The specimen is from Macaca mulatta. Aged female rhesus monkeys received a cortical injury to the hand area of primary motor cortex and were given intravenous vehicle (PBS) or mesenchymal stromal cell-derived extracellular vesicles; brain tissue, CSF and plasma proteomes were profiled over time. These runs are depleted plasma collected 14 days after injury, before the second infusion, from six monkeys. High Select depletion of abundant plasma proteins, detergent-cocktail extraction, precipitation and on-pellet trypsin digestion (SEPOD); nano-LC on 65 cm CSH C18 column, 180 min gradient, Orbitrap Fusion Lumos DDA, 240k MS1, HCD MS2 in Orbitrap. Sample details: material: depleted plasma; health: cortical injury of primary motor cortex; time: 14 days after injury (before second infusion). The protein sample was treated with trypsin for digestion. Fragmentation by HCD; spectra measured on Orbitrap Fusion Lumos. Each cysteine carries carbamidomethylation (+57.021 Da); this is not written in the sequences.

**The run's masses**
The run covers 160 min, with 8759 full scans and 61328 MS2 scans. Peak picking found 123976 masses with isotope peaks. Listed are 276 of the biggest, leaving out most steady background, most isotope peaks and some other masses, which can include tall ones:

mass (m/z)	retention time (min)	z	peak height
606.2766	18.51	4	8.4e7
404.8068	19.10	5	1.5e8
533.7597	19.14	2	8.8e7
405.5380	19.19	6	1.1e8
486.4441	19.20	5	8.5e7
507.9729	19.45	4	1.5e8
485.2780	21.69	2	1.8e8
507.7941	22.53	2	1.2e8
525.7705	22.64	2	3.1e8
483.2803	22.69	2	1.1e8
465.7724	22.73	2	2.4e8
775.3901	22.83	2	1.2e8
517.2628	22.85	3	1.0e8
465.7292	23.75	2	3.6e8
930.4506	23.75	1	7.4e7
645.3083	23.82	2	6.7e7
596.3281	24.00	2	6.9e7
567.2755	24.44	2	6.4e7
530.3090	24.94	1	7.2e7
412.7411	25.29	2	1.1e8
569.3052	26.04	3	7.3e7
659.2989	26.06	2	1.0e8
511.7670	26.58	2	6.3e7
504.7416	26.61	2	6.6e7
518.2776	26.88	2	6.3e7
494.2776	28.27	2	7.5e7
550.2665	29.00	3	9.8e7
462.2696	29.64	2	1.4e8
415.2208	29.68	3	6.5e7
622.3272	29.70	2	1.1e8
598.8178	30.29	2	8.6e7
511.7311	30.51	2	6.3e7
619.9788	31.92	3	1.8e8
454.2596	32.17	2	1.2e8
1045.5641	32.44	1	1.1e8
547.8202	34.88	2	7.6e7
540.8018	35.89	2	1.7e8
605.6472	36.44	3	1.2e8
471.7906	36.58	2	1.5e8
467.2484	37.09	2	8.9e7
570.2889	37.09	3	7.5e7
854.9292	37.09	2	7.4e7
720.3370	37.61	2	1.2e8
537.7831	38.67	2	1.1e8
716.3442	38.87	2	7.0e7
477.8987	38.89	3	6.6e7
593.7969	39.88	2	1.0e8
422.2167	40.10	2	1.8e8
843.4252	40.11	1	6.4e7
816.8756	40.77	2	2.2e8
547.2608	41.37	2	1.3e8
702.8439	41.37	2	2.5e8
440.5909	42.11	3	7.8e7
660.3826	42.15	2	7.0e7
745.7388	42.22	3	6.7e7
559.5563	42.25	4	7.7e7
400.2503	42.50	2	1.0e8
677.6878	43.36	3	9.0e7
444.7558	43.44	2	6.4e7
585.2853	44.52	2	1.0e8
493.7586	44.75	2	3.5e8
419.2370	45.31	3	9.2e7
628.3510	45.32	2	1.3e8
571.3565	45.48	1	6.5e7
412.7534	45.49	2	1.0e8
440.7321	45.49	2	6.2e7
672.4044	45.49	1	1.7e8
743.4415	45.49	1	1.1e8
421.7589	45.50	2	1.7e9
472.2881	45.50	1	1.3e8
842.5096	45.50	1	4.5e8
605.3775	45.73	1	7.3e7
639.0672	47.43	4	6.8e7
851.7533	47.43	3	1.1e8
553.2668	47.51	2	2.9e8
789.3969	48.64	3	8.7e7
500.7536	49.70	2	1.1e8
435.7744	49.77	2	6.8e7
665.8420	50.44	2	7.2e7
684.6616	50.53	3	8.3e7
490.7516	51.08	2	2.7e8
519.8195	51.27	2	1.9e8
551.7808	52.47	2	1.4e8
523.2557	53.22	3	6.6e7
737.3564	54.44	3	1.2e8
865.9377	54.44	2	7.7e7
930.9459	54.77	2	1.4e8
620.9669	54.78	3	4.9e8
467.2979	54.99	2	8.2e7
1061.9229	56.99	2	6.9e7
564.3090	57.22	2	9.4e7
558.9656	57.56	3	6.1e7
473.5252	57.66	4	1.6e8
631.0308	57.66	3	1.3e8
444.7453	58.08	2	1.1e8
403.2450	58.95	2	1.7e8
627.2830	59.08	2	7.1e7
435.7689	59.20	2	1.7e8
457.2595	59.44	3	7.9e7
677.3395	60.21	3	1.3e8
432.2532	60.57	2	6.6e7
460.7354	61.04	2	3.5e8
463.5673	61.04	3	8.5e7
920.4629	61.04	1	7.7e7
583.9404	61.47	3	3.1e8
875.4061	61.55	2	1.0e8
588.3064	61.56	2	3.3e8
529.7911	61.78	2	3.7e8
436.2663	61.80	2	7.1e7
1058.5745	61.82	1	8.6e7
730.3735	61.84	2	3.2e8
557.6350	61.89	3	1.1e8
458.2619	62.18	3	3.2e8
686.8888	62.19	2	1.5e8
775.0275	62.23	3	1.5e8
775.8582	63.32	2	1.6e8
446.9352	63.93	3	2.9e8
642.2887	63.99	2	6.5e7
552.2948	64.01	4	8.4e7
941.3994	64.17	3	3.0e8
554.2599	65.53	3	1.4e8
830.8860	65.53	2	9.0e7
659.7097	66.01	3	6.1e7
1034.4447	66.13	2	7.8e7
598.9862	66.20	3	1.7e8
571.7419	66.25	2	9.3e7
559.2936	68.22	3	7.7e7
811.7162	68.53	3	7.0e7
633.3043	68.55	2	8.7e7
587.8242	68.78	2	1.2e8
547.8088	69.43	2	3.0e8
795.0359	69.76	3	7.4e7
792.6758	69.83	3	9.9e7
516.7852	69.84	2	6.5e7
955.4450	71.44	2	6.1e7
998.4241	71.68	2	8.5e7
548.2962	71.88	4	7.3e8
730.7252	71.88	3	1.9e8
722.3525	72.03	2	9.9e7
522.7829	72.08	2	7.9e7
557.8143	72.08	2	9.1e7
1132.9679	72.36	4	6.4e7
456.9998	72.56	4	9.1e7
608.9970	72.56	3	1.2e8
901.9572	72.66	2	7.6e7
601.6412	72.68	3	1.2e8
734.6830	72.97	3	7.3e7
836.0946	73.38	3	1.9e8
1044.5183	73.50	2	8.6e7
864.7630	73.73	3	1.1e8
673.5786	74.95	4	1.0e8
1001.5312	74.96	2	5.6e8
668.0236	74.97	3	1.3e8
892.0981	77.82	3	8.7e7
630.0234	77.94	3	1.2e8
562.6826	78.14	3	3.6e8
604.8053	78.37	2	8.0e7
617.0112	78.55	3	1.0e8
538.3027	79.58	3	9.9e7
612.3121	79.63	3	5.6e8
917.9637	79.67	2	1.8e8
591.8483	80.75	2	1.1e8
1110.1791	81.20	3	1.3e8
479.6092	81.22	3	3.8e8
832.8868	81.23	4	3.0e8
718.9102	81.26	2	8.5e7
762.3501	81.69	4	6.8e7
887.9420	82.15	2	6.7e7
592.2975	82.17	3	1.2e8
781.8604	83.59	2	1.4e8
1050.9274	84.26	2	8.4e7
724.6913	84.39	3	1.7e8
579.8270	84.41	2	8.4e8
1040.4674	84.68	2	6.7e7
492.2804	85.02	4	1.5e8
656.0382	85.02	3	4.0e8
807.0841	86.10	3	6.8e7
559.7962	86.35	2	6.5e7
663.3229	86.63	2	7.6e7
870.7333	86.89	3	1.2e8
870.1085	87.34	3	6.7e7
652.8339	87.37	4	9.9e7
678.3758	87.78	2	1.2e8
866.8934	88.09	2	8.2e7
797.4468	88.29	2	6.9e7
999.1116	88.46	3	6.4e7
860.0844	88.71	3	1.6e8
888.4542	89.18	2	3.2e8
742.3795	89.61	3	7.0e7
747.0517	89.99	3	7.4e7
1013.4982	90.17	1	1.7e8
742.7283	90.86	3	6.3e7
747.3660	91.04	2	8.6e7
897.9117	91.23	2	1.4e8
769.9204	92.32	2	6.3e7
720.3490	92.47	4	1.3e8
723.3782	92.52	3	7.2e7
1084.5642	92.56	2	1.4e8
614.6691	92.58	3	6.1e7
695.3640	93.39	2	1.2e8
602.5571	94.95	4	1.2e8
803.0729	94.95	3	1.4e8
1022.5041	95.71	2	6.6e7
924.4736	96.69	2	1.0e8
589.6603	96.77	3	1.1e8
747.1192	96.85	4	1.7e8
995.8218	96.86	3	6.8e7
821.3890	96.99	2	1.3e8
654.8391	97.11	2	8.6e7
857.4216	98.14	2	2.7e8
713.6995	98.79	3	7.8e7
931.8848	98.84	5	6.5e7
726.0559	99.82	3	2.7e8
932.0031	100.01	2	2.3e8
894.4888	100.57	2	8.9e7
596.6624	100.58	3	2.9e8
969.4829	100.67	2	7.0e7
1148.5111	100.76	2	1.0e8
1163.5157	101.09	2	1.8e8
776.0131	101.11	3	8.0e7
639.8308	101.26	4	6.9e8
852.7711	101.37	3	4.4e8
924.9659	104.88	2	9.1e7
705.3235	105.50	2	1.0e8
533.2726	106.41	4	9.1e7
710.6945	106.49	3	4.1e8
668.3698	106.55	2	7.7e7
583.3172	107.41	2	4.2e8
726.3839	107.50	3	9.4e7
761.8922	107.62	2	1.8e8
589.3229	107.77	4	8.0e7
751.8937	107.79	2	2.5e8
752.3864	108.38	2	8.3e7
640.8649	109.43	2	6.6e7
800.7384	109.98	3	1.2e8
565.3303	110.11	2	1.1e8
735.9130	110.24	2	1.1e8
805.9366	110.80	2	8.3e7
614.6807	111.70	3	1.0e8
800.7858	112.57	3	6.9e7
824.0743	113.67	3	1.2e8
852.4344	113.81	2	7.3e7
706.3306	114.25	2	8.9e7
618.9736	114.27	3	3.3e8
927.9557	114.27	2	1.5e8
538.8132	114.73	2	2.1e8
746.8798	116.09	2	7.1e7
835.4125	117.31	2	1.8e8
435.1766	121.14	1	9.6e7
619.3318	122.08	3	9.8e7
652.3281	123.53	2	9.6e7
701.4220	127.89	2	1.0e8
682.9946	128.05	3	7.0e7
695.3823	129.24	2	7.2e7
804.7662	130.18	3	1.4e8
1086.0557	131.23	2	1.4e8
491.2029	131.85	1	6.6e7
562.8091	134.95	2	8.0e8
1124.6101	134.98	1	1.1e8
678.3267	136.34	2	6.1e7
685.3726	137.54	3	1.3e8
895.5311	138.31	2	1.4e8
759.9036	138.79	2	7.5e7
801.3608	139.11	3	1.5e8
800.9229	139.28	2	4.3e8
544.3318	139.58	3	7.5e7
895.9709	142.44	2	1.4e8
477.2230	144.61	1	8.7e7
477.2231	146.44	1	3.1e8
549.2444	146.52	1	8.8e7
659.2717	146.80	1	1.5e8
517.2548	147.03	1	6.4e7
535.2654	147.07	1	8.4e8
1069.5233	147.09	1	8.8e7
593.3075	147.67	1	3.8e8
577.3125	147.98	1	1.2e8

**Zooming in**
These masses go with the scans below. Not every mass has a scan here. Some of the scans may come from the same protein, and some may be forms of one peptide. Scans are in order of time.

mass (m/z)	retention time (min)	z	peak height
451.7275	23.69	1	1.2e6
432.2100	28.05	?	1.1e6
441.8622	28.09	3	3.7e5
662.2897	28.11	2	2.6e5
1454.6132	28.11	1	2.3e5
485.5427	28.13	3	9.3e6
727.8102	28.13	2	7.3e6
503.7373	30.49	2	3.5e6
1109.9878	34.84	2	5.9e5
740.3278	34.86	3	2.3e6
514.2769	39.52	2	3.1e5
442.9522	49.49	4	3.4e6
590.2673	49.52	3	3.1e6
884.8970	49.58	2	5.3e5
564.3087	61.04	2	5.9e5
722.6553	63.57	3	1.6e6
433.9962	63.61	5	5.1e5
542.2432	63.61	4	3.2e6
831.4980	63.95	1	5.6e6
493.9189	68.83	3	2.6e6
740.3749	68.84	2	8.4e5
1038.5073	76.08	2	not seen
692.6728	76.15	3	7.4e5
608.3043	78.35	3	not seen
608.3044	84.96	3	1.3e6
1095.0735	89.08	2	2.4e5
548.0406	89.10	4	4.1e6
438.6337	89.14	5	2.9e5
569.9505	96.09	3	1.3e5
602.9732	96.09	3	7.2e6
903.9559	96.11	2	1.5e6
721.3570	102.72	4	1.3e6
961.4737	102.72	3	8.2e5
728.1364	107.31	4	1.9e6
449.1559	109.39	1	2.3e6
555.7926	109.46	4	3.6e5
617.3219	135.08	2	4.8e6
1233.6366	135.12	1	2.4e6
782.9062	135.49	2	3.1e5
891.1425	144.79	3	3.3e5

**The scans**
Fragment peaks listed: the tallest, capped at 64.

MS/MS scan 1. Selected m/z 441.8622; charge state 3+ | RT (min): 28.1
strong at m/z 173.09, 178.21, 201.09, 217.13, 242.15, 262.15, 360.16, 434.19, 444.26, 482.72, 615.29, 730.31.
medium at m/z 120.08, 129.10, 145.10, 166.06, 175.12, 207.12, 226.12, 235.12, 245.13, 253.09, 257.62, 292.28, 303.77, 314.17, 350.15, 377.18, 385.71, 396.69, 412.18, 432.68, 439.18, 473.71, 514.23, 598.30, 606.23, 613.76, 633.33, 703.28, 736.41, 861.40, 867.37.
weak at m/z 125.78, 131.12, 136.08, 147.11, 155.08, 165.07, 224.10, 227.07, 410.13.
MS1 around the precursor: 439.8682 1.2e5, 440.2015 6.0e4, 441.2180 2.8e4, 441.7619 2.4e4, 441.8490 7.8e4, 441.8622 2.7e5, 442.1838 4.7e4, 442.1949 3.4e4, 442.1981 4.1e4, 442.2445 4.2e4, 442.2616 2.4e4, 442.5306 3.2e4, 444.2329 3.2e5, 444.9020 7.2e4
Top hit: PFDPHDTHDSR, probability 0.99
Source protein: Serpin family A member 3 (SERPINA3, F6SL92)
What each peak is: [(120.08, "imm F"), (175.12, "y1"), (207.12, "internal-PH-CO"), (217.13, "a2"), (235.12, "internal-PH"), (245.13, "b2"), (253.09, "internal-HD"), (257.62, "y4++"), (262.15, "y2"), (350.15, "internal-DPH"), (360.16, "b3"), (377.18, "y3"), (434.19, "y7++"), (473.71, "y8-H2O++"), (482.72, "y8++"), (514.23, "y4"), (613.76, "y10++"), (615.29, "y5"), (703.28, "internal-PHDTHD"), (730.31, "y6"), (867.37, "y7")]

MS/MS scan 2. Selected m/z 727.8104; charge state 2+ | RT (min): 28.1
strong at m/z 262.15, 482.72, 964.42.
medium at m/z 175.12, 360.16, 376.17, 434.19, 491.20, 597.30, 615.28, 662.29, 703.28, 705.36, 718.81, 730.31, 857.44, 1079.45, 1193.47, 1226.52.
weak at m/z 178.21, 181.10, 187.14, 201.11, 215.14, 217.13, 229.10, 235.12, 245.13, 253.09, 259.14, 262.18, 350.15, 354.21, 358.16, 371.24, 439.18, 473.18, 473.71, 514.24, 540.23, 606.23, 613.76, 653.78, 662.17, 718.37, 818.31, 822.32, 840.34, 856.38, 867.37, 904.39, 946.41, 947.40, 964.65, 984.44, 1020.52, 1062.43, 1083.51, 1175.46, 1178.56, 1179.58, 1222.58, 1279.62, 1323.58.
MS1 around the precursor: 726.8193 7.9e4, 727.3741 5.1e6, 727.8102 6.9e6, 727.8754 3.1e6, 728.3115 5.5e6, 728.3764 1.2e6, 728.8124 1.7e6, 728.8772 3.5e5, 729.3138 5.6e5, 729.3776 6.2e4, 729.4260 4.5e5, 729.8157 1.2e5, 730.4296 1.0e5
Relative to scan 1, this peptide measures about 131.04 Da heavier. Shared peaks include scan 1's y2, y4, y5, y6, y7, y7++, y8++ and y10++. Moved by the same mass: that scan's b2 to 376.17 (b3 here), b3 to 491.20 (b4 here).
Top hit: MPFDPHDTHDSR, probability 0.99
Source protein: Serpin family A member 3 (SERPINA3, F6SL92)
What each peak is: [(175.12, "y1"), (201.11, "a2"), (229.10, "b2"), (235.12, "internal-PH"), (245.13, "y2-NH3"), (253.09, "internal-HD"), (262.15, "y2"), (350.15, "internal-DPH"), (358.16, "b3-H2O"), (360.16, "y3-NH3"), (376.17, "b3"), (434.19, "y7++"), (473.18, "b4-H2O"), (473.71, "y8-H2O++"), (482.72, "y8++"), (491.20, "b4"), (514.24, "y4"), (540.23, "y9++"), (613.76, "y10++"), (615.28, "y5"), (653.78, "y11-NH3++"), (662.29, "y11++"), (703.28, "internal-PHDTHD"), (730.31, "y6"), (840.34, "b7"), (867.37, "y7"), (946.41, "y8-H2O"), (947.40, "y8-NH3"), (964.42, "y8"), (1062.43, "y9-NH3"), (1079.45, "y9"), (1175.46, "b10-H2O"), (1193.47, "b10"), (1226.52, "y10"), (1323.58, "y11")]
Probable second peptide in the scan: TLRVQGSDYSATR, charge 2, m/z 727.37; its peaks: b2 215.14, b3 371.24, y5 597.30, y8 856.38, b8 857.44, y9 984.44, b9 1020.52, y10 1083.51, b12 1279.62

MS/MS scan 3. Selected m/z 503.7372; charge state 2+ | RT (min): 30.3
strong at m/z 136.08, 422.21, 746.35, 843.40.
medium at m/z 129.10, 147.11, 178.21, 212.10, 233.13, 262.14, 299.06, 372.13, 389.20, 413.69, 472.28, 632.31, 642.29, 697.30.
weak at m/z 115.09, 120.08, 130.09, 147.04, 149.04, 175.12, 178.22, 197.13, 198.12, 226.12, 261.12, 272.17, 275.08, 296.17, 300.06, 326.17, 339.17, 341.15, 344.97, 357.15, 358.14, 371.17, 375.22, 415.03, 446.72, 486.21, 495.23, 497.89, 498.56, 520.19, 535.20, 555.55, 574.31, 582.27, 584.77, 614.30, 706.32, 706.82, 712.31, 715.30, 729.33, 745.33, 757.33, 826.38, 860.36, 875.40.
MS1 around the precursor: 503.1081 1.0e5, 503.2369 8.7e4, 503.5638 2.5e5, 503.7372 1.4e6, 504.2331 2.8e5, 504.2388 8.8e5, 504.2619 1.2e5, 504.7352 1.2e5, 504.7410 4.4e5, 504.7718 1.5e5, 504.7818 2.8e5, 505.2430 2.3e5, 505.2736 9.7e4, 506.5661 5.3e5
Top hit: YPNCPLDK, probability 0.99
Source protein: Serpin family A member 3 (SERPINA3, F6SL92)
What each peak is: [(129.10, "y1-H2O"), (130.09, "y1-NH3"), (136.08, "imm Y"), (147.11, "y1"), (212.10, "internal-PN"), (233.13, "a2"), (261.12, "b2"), (262.14, "y2"), (275.08, "internal-NC"), (326.17, "internal-PLD"), (357.15, "b3-H2O"), (358.14, "b3-NH3"), (371.17, "internal-CPL"), (372.13, "internal-PNC"), (375.22, "y3"), (413.69, "y7-NH3++"), (422.21, "y7++"), (472.28, "y4"), (535.20, "b4"), (582.27, "internal-PNCPL"), (614.30, "y5-H2O"), (632.31, "y5"), (697.30, "internal-PNCPLD"), (729.33, "y6-NH3"), (745.33, "b6"), (746.35, "y6"), (826.38, "y7-NH3"), (843.40, "y7"), (860.36, "b7")]

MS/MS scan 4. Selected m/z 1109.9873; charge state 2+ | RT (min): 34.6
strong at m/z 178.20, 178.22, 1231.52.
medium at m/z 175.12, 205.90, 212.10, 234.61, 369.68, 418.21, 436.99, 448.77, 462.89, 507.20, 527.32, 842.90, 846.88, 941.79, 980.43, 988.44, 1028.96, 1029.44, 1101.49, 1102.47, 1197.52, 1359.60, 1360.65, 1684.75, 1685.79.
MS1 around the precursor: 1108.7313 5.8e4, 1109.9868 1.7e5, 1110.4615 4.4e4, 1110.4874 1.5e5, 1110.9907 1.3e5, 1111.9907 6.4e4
Top hit: YPNCPLDKENPTQEDQDR, probability 0.90
Source protein: Serpin family A member 3 (SERPINA3, F6SL92)
What each peak is: [(175.12, "y1"), (418.21, "y3"), (842.90, "y14++"), (988.44, "b8"), (1101.49, "prec-NH3++"), (1102.47, "y9"), (1231.52, "b10"), (1359.60, "y11"), (1684.75, "y14")]

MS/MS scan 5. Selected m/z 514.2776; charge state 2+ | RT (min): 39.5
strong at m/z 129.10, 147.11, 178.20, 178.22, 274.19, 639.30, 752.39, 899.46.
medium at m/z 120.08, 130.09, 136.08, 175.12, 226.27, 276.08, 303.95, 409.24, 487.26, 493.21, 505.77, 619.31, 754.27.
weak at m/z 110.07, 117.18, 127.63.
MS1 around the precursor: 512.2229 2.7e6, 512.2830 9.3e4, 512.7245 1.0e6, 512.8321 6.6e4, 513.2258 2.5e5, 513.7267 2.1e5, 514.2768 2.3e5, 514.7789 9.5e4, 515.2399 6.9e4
Top hit: KFIN[Deamidated]DYVK, probability 0.95
Source protein: Serpin family A member 3 (SERPINA3, F6SL92)
What each peak is: [(120.08, "imm F"), (129.10, "y1-H2O"), (130.09, "y1-NH3"), (136.08, "imm Y"), (147.11, "y1"), (409.24, "y3"), (487.26, "b4-NH3"), (505.77, "prec-NH3++"), (619.31, "b5"), (639.30, "y5"), (752.39, "y6"), (899.46, "y7")]

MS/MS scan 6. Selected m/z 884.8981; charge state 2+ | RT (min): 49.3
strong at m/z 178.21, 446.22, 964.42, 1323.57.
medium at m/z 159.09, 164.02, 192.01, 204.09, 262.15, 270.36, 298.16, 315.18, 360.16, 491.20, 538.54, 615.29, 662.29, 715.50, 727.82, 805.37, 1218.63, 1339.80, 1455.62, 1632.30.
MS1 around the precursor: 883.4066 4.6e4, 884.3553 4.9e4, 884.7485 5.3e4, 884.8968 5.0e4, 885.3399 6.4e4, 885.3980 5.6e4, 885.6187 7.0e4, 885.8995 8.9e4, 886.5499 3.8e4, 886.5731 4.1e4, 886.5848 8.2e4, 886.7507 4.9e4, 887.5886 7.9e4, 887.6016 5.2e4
Relative to scan 2, this peptide measures about 314.18 Da heavier. Recurring here: that scan's y2, y5, y8, y11 and y11++. Moved by the same mass: scan 2's b4 to 805.37 (b6 here).
Top hit: WKMPFDPHDTHDSR, probability 0.90
Source protein: Serpin family A member 3 (SERPINA3, F6SL92)
What each peak is: [(159.09, "imm W"), (262.15, "y2"), (298.16, "b2-NH3"), (315.18, "b2"), (360.16, "y3-NH3"), (446.22, "b3"), (491.20, "internal-HDTH"), (615.29, "y5"), (662.29, "y11++"), (727.82, "y12++"), (805.37, "b6"), (964.42, "y8"), (1323.57, "y11")]

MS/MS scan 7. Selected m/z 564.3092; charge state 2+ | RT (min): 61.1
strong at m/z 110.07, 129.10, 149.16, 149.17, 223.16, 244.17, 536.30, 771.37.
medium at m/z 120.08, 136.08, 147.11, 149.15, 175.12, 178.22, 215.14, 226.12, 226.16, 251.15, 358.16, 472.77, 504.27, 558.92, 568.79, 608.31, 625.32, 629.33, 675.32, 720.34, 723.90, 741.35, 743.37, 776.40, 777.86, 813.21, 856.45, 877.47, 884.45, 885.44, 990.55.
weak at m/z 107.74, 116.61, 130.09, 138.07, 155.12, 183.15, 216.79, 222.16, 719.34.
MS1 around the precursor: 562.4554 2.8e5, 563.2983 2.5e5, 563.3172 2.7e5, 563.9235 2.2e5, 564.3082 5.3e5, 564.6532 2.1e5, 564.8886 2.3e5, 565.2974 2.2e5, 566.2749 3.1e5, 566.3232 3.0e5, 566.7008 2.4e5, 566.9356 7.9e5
Top hit: HIDELYLPK, probability 0.99
Source protein: Serpin family A member 3 (SERPINA3, F6SL92)
What each peak is: [(110.07, "imm H"), (129.10, "y1-H2O"), (130.09, "y1-NH3"), (136.08, "imm Y"), (147.11, "y1"), (223.16, "a2"), (226.16, "y2-H2O"), (244.17, "y2"), (251.15, "b2"), (358.16, "internal-IDE"), (608.31, "b5"), (743.37, "a6"), (771.37, "b6"), (877.47, "y7"), (884.45, "b7"), (990.55, "y8")]

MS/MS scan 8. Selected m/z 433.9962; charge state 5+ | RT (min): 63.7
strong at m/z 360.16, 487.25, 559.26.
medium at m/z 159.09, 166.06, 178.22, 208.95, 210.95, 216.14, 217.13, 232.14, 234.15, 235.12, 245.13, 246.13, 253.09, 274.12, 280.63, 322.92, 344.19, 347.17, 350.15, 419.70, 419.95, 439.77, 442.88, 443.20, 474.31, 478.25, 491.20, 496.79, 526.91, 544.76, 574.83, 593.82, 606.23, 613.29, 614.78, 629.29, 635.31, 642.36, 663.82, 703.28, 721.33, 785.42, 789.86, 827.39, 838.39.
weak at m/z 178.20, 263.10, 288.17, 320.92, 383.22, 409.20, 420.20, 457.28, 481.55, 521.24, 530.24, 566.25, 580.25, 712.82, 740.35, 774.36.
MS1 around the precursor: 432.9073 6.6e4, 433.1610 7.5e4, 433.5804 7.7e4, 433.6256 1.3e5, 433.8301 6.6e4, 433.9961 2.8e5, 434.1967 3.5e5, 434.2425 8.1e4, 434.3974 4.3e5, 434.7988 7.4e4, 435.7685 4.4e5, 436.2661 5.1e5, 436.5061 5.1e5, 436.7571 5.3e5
Compared with scan 2, the neutral mass is about 711.34 Da heavier. Shared peaks include scan 2's b4. Moved by the same mass, divided by the ion's charge: that scan's y7++ to 789.86 (y12++ here), y8++ to 838.39 (y13++ here).
Top hit: MPFDPHDTHDSRFYWSK, probability 0.99
Source protein: Serpin family A member 3 (SERPINA3, F6SL92)
What each peak is: [(159.09, "imm W"), (216.14, "y2-H2O"), (217.13, "internal-PF-CO"), (234.15, "y2"), (235.12, "internal-PH"), (245.13, "internal-PF"), (253.09, "internal-HD"), (263.10, "internal-FD"), (350.15, "internal-DPH"), (360.16, "b9+++"), (409.20, "y9+++"), (442.88, "y10+++"), (478.25, "y7-H2O++"), (487.25, "y7++"), (491.20, "b4"), (526.91, "y12+++"), (544.76, "y8++"), (559.26, "y13+++"), (613.29, "y9++"), (663.82, "y10++"), (703.28, "internal-PHDTHD"), (712.82, "y11-NH3++"), (721.33, "y11++"), (789.86, "y12++"), (838.39, "y13++")]

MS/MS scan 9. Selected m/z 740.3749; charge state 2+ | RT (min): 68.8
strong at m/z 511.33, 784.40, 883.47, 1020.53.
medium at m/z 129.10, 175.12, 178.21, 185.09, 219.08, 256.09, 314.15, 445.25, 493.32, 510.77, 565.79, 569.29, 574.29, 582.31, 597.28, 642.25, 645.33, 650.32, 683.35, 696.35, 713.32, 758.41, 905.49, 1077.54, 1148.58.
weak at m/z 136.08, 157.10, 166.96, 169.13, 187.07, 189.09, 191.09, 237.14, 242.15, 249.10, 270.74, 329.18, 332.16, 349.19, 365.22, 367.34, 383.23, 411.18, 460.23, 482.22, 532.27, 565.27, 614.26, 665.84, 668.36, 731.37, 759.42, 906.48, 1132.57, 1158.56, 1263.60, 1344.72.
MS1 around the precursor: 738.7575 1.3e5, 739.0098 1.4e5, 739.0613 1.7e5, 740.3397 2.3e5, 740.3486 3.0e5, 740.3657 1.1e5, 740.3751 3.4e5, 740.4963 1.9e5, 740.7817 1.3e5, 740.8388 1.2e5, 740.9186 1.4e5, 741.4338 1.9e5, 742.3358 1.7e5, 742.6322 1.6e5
Top hit: MSLQHVTTPYFR, probability 0.99
Source protein: Serpin family A member 3 (SERPINA3, F6SL92)
What each peak is: [(136.08, "imm Y"), (175.12, "y1"), (191.09, "a2"), (219.08, "b2"), (237.14, "internal-HV"), (242.15, "internal-LQ"), (314.15, "b3-H2O"), (329.18, "internal-SLQ"), (332.16, "b3"), (510.77, "y8++"), (565.27, "y4-NH3"), (565.79, "y9-H2O++"), (569.29, "a5"), (582.31, "y4"), (597.28, "b5"), (668.36, "a6"), (683.35, "y5"), (696.35, "b6"), (731.37, "prec-H2O++"), (784.40, "y6"), (883.47, "y7"), (1020.53, "y8"), (1148.58, "y9"), (1158.56, "b10")]

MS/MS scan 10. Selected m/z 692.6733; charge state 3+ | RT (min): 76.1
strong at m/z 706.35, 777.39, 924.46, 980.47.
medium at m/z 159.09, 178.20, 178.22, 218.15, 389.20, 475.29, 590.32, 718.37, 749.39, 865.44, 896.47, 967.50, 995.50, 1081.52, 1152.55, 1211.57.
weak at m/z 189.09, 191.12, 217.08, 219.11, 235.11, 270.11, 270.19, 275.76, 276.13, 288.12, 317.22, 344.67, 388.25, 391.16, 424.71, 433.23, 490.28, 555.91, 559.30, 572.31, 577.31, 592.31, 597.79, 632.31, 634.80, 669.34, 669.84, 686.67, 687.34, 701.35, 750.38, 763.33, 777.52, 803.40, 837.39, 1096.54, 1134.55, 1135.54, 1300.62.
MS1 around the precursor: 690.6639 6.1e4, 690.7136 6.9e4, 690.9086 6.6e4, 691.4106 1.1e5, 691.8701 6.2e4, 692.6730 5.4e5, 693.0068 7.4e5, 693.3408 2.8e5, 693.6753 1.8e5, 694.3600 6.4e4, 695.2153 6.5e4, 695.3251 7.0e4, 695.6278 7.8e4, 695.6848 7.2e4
Top hit: RLYGSEAFATDFQDSAVAK, probability 0.99
Source protein: Serpin family A member 3 (SERPINA3, F6SL92)
What each peak is: [(189.09, "internal-SE-CO"), (191.12, "internal-AF-CO"), (217.08, "internal-SE"), (218.15, "y2"), (219.11, "internal-AF"), (270.11, "internal-SEA-H2O"), (270.19, "b2"), (276.13, "internal-FQ"), (288.12, "internal-SEA"), (317.22, "y3"), (344.67, "b6-H2O++"), (388.25, "y4"), (389.20, "b7++"), (391.16, "internal-DFQ"), (424.71, "y8-NH3++"), (433.23, "y8++"), (475.29, "y5"), (490.28, "b4"), (559.30, "b5-H2O"), (572.31, "y6-H2O"), (577.31, "b5"), (590.32, "y6"), (686.67, "prec-H2O+++"), (701.35, "y7-NH3"), (706.35, "b6"), (718.37, "y7"), (749.39, "a7"), (777.39, "b7"), (865.44, "y8"), (896.47, "a8"), (924.46, "b8"), (967.50, "a9"), (980.47, "y9"), (995.50, "b9"), (1081.52, "y10"), (1096.54, "b10"), (1134.55, "y11-H2O"), (1135.54, "y11-NH3"), (1152.55, "y11"), (1211.57, "b11")]

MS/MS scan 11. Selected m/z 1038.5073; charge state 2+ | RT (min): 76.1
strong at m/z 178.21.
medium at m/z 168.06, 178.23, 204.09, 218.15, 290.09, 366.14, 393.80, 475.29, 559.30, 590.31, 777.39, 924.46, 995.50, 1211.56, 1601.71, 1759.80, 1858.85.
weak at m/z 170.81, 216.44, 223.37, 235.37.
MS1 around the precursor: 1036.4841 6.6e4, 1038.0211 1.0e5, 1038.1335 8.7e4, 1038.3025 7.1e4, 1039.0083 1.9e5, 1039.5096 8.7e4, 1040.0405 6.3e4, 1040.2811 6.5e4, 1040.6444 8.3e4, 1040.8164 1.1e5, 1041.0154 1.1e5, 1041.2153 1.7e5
The same neutral mass as scan 10, at another charge and at about the same time. Shared peaks include scan 10's b7, b8, b9, b11, y2, y5 and y6.
Top hit: RLYGSEAFATDFQDSAVAK, probability 0.90
Source protein: Serpin family A member 3 (SERPINA3, F6SL92)
What each peak is: [(218.15, "y2"), (475.29, "y5"), (559.30, "b5-H2O"), (590.31, "y6"), (777.39, "b7"), (924.46, "b8"), (995.50, "b9"), (1211.56, "b11"), (1601.71, "b14"), (1759.80, "b16"), (1858.85, "b17")]

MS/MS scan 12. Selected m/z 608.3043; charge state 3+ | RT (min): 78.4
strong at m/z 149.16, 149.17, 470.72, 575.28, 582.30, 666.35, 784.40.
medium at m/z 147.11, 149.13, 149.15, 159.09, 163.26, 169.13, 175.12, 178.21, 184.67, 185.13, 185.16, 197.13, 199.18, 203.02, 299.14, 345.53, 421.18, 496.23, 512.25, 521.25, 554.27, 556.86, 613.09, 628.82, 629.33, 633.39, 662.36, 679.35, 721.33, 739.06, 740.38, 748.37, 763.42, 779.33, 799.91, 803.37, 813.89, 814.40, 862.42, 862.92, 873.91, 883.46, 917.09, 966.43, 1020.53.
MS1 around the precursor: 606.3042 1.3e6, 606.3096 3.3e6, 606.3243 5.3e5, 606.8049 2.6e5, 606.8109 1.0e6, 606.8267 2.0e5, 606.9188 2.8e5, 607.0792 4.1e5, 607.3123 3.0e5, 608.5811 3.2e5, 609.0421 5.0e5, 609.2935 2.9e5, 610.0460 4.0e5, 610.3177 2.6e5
Against scan 9, this peptide measures about 343.16 Da heavier. Recurring here: that scan's y1, y4, y6, y7 and y8.
Top hit: VPM[Oxidation]MSLQHVTTPYFR, probability 0.50; alternatively VPMM[Oxidation]SLQHVTTPYFR, probability 0.45
Source protein: Serpin family A member 3 (SERPINA3, F6SL92)
What each peak is under the best match: [(169.13, "a2"), (175.12, "y1"), (197.13, "b2"), (470.72, "b8++"), (575.28, "y14+++"), (582.30, "y4"), (666.35, "y11-NH3++"), (740.38, "y12++"), (784.40, "y6"), (803.37, "b7"), (813.89, "y13++"), (814.40, "y13++ iso1"), (862.42, "y14++"), (862.92, "y14++ iso1"), (883.46, "y7"), (1020.53, "y8")]

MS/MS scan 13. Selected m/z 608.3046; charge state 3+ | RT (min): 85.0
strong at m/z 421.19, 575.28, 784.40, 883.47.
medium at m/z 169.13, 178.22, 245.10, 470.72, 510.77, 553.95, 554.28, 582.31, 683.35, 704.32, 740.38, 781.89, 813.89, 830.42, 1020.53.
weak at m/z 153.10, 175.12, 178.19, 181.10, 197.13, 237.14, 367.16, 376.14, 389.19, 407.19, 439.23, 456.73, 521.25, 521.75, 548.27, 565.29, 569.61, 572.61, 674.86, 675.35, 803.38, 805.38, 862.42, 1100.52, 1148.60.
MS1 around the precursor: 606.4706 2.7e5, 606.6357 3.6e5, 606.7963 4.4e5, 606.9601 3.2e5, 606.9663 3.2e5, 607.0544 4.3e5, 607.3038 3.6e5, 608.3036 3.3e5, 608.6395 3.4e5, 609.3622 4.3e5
Against scan 9, this peptide measures about 343.16 Da heavier. Shared peaks include scan 9's y1, y4, y5, y6, y7, y8, y8++ and y9.
Top hit: VPM[Oxidation]MSLQHVTTPYFR, probability 0.95; alternatively VPMM[Oxidation]SLQHVTTPYFR, probability 0.05
Source protein: Serpin family A member 3 (SERPINA3, F6SL92)
What each peak is under the best match: [(169.13, "a2"), (175.12, "y1"), (197.13, "b2"), (237.14, "internal-HV"), (245.10, "internal-PM[Oxidation]"), (376.14, "internal-PM[Oxidation]M"), (439.23, "internal-HVTT"), (470.72, "b8++"), (510.77, "y8++"), (575.28, "y14+++"), (582.31, "y4"), (674.86, "y11++"), (683.35, "y5"), (704.32, "internal-PM[Oxidation]MSLQ"), (740.38, "y12++"), (781.89, "y13-CH4SO++"), (784.40, "y6"), (803.38, "b7"), (805.38, "y13-NH3++"), (813.89, "y13++"), (830.42, "y14-CH4SO++"), (862.42, "y14++"), (883.47, "y7"), (1020.53, "y8"), (1148.60, "y9")]

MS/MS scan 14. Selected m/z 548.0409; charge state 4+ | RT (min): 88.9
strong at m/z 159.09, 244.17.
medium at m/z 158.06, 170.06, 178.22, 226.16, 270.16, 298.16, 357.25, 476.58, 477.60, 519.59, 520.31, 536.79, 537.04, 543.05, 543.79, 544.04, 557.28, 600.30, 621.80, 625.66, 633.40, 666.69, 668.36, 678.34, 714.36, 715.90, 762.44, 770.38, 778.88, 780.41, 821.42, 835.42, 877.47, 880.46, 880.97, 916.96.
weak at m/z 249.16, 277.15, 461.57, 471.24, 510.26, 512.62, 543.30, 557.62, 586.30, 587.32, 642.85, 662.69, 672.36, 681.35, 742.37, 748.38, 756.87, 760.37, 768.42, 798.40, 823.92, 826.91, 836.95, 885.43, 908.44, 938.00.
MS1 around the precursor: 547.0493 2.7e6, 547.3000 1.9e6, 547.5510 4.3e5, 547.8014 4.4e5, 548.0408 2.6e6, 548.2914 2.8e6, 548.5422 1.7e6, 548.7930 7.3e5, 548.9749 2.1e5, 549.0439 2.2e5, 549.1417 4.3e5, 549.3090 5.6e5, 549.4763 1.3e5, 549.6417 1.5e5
Top hit: WKDSLEFRHIDELYLPK, probability 0.99
Source protein: Serpin family A member 3 (SERPINA3, F6SL92)
What each peak is: [(159.09, "imm W"), (226.16, "y2-H2O"), (244.17, "y2"), (249.16, "internal-LY-CO"), (277.15, "internal-LY"), (298.16, "b2-NH3"), (357.25, "y3"), (476.58, "b11+++"), (477.60, "y11+++"), (519.59, "b12+++"), (520.31, "y4"), (543.79, "prec-NH3++++"), (544.04, "prec-NH3++++ iso1"), (587.32, "y14+++"), (600.30, "b9++"), (625.66, "y15+++"), (633.40, "y5"), (668.36, "y16+++"), (714.36, "b11++"), (715.90, "y11++"), (762.44, "y6"), (778.88, "b12++"), (780.41, "y12++"), (826.91, "b13-NH3++"), (835.42, "b13++"), (877.47, "y7"), (908.44, "b14-NH3++"), (916.96, "b14++"), (938.00, "y15++")]

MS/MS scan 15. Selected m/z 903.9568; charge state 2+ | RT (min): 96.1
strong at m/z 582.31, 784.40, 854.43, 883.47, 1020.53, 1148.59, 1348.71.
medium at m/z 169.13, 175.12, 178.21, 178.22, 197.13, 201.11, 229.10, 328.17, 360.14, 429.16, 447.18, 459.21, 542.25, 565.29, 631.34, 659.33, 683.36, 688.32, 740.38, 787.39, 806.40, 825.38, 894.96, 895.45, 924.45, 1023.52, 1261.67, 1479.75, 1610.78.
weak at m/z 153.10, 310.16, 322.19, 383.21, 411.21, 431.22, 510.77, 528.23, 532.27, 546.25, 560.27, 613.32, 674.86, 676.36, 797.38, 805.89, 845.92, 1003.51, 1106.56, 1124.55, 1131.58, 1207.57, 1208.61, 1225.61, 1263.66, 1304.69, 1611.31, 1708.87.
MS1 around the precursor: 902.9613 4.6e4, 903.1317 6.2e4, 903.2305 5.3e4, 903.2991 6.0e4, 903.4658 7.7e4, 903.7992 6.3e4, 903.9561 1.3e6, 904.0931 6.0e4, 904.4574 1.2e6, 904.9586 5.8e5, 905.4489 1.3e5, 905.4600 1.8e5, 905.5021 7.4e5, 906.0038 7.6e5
Relative to scan 13, this peptide measures about 15.99 Da lighter. Shared peaks include scan 13's y5, y6, y7, y8, y8++, y9, y11++ and y12++. Moved by the same mass, divided by the ion's charge: scan 13's b7 to 787.39, y13++ to 805.89, y14++ to 854.43.
Top hit: VPMMSLQHVTTPYFR, probability 0.99
Source protein: Serpin family A member 3 (SERPINA3, F6SL92)
What each peak is: [(169.13, "a2"), (175.12, "y1"), (197.13, "b2"), (201.11, "internal-PM-CO"), (229.10, "internal-PM"), (310.16, "b3-H2O"), (322.19, "y2"), (328.17, "b3"), (360.14, "internal-PMM"), (431.22, "a4"), (447.18, "internal-PMMS"), (459.21, "b4"), (510.77, "y8++"), (528.23, "b5-H2O"), (546.25, "b5"), (565.29, "y4-NH3"), (582.31, "y4"), (631.34, "y10++"), (659.33, "b6"), (674.86, "y11++"), (683.36, "y5"), (688.32, "internal-PMMSLQ"), (740.38, "y12++"), (784.40, "y6"), (787.39, "b7"), (797.38, "y13-NH3++"), (805.89, "y13++"), (806.40, "y13++ iso1"), (854.43, "y14++"), (883.47, "y7"), (894.96, "prec-H2O++"), (895.45, "prec-NH3++"), (924.45, "b8"), (1003.51, "y8-NH3"), (1020.53, "y8"), (1023.52, "b9"), (1106.56, "b10-H2O"), (1124.55, "b10"), (1148.59, "y9"), (1225.61, "b11"), (1261.67, "y10"), (1348.71, "y11"), (1479.75, "y12"), (1610.78, "y13")]

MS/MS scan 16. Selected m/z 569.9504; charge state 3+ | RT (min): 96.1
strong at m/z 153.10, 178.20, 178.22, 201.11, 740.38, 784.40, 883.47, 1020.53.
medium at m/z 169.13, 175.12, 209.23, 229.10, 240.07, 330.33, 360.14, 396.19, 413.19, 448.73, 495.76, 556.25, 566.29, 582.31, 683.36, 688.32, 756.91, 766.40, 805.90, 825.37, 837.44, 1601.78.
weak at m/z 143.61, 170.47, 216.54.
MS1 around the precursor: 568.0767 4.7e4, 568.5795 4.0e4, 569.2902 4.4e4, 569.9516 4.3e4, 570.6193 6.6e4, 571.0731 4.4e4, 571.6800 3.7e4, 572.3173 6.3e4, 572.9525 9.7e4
Against scan 15, the neutral mass is about 99.07 Da lighter. The two peak together, so the shorter may have broken off the longer in the ion source. Recurring here: that scan's y1, y4, y5, y6, y7, y8, y12++ and y13++. Moved by the same mass: scan 15's b3 to 229.10 (b2 here), b4 to 360.14 (b3 here), b7 to 688.32 (b6 here), b8 to 825.37 (b7 here).
Top hit: PMMSLQHVTTPYFR, probability 0.99
Source protein: Serpin family A member 3 (SERPINA3, F6SL92)
What each peak is: [(175.12, "y1"), (201.11, "a2"), (229.10, "b2"), (360.14, "b3"), (413.19, "b7++"), (566.29, "y9-NH3++"), (582.31, "y4"), (683.36, "y5"), (688.32, "b6"), (740.38, "y12++"), (784.40, "y6"), (805.90, "y13++"), (825.37, "b7"), (883.47, "y7"), (1020.53, "y8")]

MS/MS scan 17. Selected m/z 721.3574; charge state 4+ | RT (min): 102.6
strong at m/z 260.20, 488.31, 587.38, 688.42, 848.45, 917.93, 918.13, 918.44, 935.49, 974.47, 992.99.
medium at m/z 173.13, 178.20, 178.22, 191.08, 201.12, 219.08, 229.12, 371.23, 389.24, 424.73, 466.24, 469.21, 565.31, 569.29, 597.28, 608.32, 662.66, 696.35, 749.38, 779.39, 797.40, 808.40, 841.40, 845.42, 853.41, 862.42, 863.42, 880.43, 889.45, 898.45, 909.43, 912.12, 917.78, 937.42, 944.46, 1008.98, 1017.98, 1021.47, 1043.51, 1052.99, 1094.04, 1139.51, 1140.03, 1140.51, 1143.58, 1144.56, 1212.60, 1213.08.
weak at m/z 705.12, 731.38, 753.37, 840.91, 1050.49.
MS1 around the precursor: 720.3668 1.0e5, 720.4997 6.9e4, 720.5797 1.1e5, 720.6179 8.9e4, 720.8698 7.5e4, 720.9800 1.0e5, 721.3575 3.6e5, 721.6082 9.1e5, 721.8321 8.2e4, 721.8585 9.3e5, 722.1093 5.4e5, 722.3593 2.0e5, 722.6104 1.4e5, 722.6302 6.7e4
Against scan 9, this peptide measures about 1402.67 Da heavier. Shared peaks include that scan's b2, b5 and b6.
Top hit: MSLQHVTTPYFRDEELSCTVVELK, probability 0.99
Source protein: Serpin family A member 3 (SERPINA3, F6SL92)
What each peak is: [(173.13, "internal-SL-CO"), (191.08, "a2"), (201.12, "internal-SL"), (219.08, "b2"), (229.12, "internal-VE"), (260.20, "y2"), (371.23, "y3-H2O"), (389.24, "y3"), (424.73, "y7++"), (488.31, "y4"), (569.29, "a5"), (587.38, "y5"), (597.28, "b5"), (688.42, "y6"), (696.35, "b6"), (731.38, "b12++"), (779.39, "b7-H2O"), (797.40, "b7"), (808.40, "y20+++"), (848.45, "y7"), (853.41, "b14++"), (880.43, "b8-H2O"), (898.45, "b8"), (917.93, "b15++"), (935.49, "y8"), (944.46, "y15++"), (974.47, "b16++"), (992.99, "y16++"), (1008.98, "b17-H2O++"), (1017.98, "b17++"), (1043.51, "y17++"), (1094.04, "y18++"), (1139.51, "b19-H2O++"), (1143.58, "y19++")]

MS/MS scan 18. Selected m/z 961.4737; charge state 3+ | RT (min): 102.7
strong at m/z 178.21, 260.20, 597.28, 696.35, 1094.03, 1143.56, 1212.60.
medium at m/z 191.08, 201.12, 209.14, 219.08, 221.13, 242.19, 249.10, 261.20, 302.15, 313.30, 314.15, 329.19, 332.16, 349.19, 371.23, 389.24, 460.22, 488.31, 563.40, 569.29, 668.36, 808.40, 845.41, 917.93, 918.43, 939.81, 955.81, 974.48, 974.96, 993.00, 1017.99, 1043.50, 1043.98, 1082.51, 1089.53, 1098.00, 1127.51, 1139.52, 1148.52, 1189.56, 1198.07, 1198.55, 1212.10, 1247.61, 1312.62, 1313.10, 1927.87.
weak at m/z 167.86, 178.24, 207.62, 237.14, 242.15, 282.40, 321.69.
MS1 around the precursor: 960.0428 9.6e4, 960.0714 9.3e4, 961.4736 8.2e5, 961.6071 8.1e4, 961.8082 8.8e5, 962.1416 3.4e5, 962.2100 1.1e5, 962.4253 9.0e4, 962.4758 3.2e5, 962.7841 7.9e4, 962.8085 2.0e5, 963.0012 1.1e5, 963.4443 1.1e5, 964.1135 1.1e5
Same neutral mass as scan 17, at another charge and at about the same time. Shared peaks include scan 17's b17++, y2, y3, y4, y16++, y17++, y18++ and y19++.
Top hit: MSLQHVTTPYFRDEELSCTVVELK, probability 0.99
Source protein: Serpin family A member 3 (SERPINA3, F6SL92)
What each peak is: [(191.08, "a2"), (201.12, "internal-SL"), (209.14, "internal-HV-CO"), (219.08, "b2"), (237.14, "internal-HV"), (242.15, "internal-LQ"), (242.19, "y2-H2O"), (260.20, "y2"), (314.15, "b3-H2O"), (332.16, "b3"), (371.23, "y3-H2O"), (389.24, "y3"), (460.22, "b4"), (488.31, "y4"), (569.29, "a5"), (597.28, "b5"), (668.36, "a6"), (696.35, "b6"), (917.93, "b15++"), (918.43, "b15++ iso1"), (955.81, "prec-NH3+++"), (974.48, "b16++"), (993.00, "y16++"), (1017.99, "b17++"), (1043.50, "y17++"), (1094.03, "y18++"), (1098.00, "b18++"), (1139.52, "b19-H2O++"), (1143.56, "y19++"), (1148.52, "b19++"), (1189.56, "b20-NH3++"), (1198.07, "b20++"), (1212.10, "y20++"), (1212.60, "y20++ iso1"), (1247.61, "b21++")]

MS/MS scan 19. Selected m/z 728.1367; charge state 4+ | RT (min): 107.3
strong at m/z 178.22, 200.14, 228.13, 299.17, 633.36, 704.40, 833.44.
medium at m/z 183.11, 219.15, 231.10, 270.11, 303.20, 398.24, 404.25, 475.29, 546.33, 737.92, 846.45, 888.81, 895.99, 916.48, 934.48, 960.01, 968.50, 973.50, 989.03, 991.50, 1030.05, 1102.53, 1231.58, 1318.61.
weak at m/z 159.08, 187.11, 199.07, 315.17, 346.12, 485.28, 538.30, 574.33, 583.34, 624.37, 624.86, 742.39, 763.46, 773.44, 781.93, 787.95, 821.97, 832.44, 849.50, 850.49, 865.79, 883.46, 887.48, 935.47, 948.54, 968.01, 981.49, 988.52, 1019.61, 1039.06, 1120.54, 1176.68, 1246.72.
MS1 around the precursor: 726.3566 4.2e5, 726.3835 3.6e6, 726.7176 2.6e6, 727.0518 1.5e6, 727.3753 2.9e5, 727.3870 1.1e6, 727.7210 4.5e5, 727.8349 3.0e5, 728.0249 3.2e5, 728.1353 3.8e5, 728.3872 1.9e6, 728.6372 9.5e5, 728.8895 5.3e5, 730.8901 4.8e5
Top hit: NLAVSQVVHKAVLDVSEEGTEASAATGVK, probability 0.99
Source protein: Serpin family A member 3 (SERPINA3, F6SL92)
What each peak is: [(159.08, "internal-GT"), (187.11, "internal-VS"), (200.14, "a2"), (228.13, "b2"), (231.10, "internal-TE"), (299.17, "b3"), (303.20, "y3"), (315.17, "internal-VSQ"), (346.12, "internal-SEE"), (398.24, "b4"), (404.25, "y4"), (475.29, "y5"), (485.28, "b5"), (546.33, "y6"), (574.33, "b11++"), (633.36, "y7"), (704.40, "y8"), (737.92, "b14++"), (821.97, "b16-H2O++"), (833.44, "y9"), (916.48, "y10-H2O"), (934.48, "y10"), (948.54, "b9"), (960.01, "b18++"), (973.50, "y11-H2O"), (981.49, "y20++"), (988.52, "b19++"), (989.03, "b19++ iso1"), (991.50, "y11"), (1030.05, "b20-H2O++"), (1039.06, "b20++"), (1102.53, "y12-H2O"), (1120.54, "y12"), (1231.58, "y13-H2O"), (1246.72, "b12"), (1318.61, "y14-H2O")]

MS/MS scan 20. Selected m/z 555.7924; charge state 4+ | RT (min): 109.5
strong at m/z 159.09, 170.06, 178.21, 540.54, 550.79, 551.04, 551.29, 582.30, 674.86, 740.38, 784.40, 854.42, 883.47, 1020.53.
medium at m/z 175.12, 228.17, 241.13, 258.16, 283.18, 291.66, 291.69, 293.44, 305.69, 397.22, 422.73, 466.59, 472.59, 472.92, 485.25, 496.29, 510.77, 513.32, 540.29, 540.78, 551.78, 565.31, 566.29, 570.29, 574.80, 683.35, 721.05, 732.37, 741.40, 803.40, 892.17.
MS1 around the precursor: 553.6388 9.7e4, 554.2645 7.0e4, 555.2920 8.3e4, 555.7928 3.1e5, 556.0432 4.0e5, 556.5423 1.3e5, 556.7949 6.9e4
Relative to scan 15, this peptide measures about 413.24 Da heavier. The peaks in common include that scan's y5, y6, y7, y8, y8++, y11++, y12++ and y14++.
Top hit: WVKVPMMSLQHVTTPYFR, probability 0.99
Source protein: Serpin family A member 3 (SERPINA3, F6SL92)
What each peak is: [(159.09, "imm W"), (175.12, "y1"), (228.17, "internal-VK"), (258.16, "a2"), (291.66, "y4++"), (305.69, "b5++"), (397.22, "b3-NH3"), (485.25, "y3"), (496.29, "b4-NH3"), (510.77, "y8++"), (513.32, "b4"), (551.29, "prec-H2O++++"), (574.80, "y9++"), (582.30, "y4"), (674.86, "y11++"), (683.35, "y5"), (740.38, "y12++"), (784.40, "y6"), (854.42, "y14++"), (883.47, "y7"), (1020.53, "y8")]

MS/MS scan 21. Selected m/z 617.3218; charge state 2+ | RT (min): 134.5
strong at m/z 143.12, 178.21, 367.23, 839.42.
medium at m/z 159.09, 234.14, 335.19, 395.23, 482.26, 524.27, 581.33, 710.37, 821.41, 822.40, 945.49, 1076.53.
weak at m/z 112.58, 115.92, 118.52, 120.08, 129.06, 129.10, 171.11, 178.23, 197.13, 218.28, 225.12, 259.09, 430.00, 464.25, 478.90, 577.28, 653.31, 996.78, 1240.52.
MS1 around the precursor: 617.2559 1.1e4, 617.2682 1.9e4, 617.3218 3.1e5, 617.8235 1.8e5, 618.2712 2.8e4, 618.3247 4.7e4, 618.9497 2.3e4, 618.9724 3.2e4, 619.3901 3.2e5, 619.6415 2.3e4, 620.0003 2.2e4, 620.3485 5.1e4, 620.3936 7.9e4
Top hit: [Gln->pyro-Glu]-QLGIEEVFTSK, probability 0.99
Source protein: Serpin family A member 3 (SERPINA3, F6SL92)
What each peak is: [(120.08, "imm F"), (129.10, "y1-H2O"), (143.12, "internal-LG-CO"), (171.11, "internal-LG"), (197.13, "a2"), (225.12, "b2"), (234.14, "y2"), (259.09, "internal-EE"), (335.19, "y3"), (367.23, "a4"), (395.23, "b4"), (464.25, "y4-H2O"), (482.26, "y4"), (524.27, "b5"), (581.33, "y5"), (653.31, "b6"), (710.37, "y6"), (821.41, "y7-H2O"), (839.42, "y7")]

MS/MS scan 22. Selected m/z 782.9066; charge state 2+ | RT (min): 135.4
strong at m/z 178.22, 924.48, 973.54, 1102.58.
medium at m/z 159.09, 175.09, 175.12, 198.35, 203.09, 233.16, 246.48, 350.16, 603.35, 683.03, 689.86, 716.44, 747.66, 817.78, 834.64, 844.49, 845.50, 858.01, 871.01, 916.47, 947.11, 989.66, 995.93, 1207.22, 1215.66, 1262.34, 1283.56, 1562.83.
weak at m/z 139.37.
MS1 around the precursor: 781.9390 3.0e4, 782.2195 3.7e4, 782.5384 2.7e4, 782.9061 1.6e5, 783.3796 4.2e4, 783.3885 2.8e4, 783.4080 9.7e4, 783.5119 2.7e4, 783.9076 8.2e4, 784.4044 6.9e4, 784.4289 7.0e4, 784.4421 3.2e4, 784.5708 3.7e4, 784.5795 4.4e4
Top hit: AMFIEEQLSLLDR, probability 0.99
Source protein: Serpin family A member 3 (SERPINA3, F6SL92)
What each peak is: [(175.09, "a2"), (175.12, "y1"), (203.09, "b2"), (350.16, "b3"), (603.35, "y5"), (716.44, "y6"), (844.49, "y7"), (973.54, "y8"), (1102.58, "y9"), (1215.66, "y10")]

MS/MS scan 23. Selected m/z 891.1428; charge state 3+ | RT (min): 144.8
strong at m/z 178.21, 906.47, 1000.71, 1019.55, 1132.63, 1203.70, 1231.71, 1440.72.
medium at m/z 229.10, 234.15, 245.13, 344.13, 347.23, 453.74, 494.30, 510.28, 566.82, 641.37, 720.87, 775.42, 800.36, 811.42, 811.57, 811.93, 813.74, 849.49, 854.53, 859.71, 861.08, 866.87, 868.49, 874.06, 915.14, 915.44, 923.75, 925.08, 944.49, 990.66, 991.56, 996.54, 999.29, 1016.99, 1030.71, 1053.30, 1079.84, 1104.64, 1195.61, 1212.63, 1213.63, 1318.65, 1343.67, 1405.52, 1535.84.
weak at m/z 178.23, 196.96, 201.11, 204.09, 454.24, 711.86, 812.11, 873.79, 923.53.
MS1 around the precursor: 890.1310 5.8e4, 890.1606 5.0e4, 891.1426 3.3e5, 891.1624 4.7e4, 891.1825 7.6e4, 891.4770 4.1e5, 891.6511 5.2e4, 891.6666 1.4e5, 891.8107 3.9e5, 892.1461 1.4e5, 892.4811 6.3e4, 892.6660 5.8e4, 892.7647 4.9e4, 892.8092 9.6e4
Top hit: FNRPFLMIIVPMDTQNIFFISK, probability 0.99
Source protein: Serpin family A member 3 (SERPINA3, F6SL92)
What each peak is: [(201.11, "internal-PM-CO"), (229.10, "internal-PM"), (234.15, "y2"), (245.13, "internal-PF"), (344.13, "internal-PMD"), (347.23, "y3"), (453.74, "b7++"), (494.30, "y4"), (510.28, "b8++"), (566.82, "b9++"), (641.37, "y5"), (711.86, "y12-H2O++"), (720.87, "y12++"), (775.42, "b6"), (868.49, "y7"), (906.47, "b7"), (991.56, "a8"), (996.54, "y8"), (1019.55, "b8"), (1104.64, "a9"), (1132.63, "b9"), (1195.61, "y10-NH3"), (1203.70, "a10"), (1212.63, "y10"), (1213.63, "y10 iso1"), (1231.71, "b10"), (1343.67, "y11"), (1440.72, "y12")]

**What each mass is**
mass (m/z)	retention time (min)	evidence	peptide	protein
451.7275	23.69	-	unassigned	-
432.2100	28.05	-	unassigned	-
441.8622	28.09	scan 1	PFDPHDTHDSR	SERPINA3
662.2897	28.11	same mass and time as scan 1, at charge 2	PFDPHDTHDSR	SERPINA3
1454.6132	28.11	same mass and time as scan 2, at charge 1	MPFDPHDTHDSR	SERPINA3
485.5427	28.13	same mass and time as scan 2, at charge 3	MPFDPHDTHDSR	SERPINA3
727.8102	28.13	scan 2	MPFDPHDTHDSR	SERPINA3
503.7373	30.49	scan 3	YPNCPLDK	SERPINA3
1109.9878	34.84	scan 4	YPNCPLDKENPTQEDQDR	SERPINA3
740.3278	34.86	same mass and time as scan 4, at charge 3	YPNCPLDKENPTQEDQDR	SERPINA3
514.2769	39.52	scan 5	KFIN[Deamidated]DYVK	SERPINA3
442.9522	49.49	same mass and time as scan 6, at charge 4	WKMPFDPHDTHDSR	SERPINA3
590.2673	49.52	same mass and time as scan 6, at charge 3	WKMPFDPHDTHDSR	SERPINA3
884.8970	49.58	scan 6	WKMPFDPHDTHDSR	SERPINA3
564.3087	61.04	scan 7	HIDELYLPK	SERPINA3
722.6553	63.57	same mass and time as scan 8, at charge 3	MPFDPHDTHDSRFYWSK	SERPINA3
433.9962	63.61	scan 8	MPFDPHDTHDSRFYWSK	SERPINA3
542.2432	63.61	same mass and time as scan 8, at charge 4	MPFDPHDTHDSRFYWSK	SERPINA3
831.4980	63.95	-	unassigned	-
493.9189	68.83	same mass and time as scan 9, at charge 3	MSLQHVTTPYFR	SERPINA3
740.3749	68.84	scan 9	MSLQHVTTPYFR	SERPINA3
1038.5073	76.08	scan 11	RLYGSEAFATDFQDSAVAK	SERPINA3
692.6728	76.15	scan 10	RLYGSEAFATDFQDSAVAK	SERPINA3
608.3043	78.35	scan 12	VPM[Oxidation]MSLQHVTTPYFR (site uncertain)	SERPINA3
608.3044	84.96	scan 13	VPM[Oxidation]MSLQHVTTPYFR (site uncertain)	SERPINA3
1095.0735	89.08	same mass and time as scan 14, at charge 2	WKDSLEFRHIDELYLPK	SERPINA3
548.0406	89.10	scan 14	WKDSLEFRHIDELYLPK	SERPINA3
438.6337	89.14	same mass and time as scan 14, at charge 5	WKDSLEFRHIDELYLPK	SERPINA3
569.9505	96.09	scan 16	PMMSLQHVTTPYFR	SERPINA3
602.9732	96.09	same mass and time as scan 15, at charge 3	VPMMSLQHVTTPYFR	SERPINA3
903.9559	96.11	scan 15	VPMMSLQHVTTPYFR	SERPINA3
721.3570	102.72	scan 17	MSLQHVTTPYFRDEELSCTVVELK	SERPINA3
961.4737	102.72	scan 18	MSLQHVTTPYFRDEELSCTVVELK	SERPINA3
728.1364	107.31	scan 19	NLAVSQVVHKAVLDVSEEGTEASAATGVK	SERPINA3
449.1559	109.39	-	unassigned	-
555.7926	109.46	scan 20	WVKVPMMSLQHVTTPYFR	SERPINA3
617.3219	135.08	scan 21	[Gln->pyro-Glu]-QLGIEEVFTSK	SERPINA3
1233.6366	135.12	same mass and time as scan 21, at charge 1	[Gln->pyro-Glu]-QLGIEEVFTSK	SERPINA3
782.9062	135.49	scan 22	AMFIEEQLSLLDR	SERPINA3
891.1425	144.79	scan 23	FNRPFLMIIVPMDTQNIFFISK	SERPINA3

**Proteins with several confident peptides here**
- Scans 1, 2, 3, 4, 5, 6, 7, 8, 9, 10, 11, 12, 13, 14, 15, 16, 17, 18, 19, 20, 21, 22 and 23: 19 peptides of Serpin family A member 3 (SERPINA3, F6SL92). These scans cover residues 24-41, 140-152, 159-185, 217-235, 238-267, 299-315, 330-340, 351-379 and 395-416 of its 423 residues.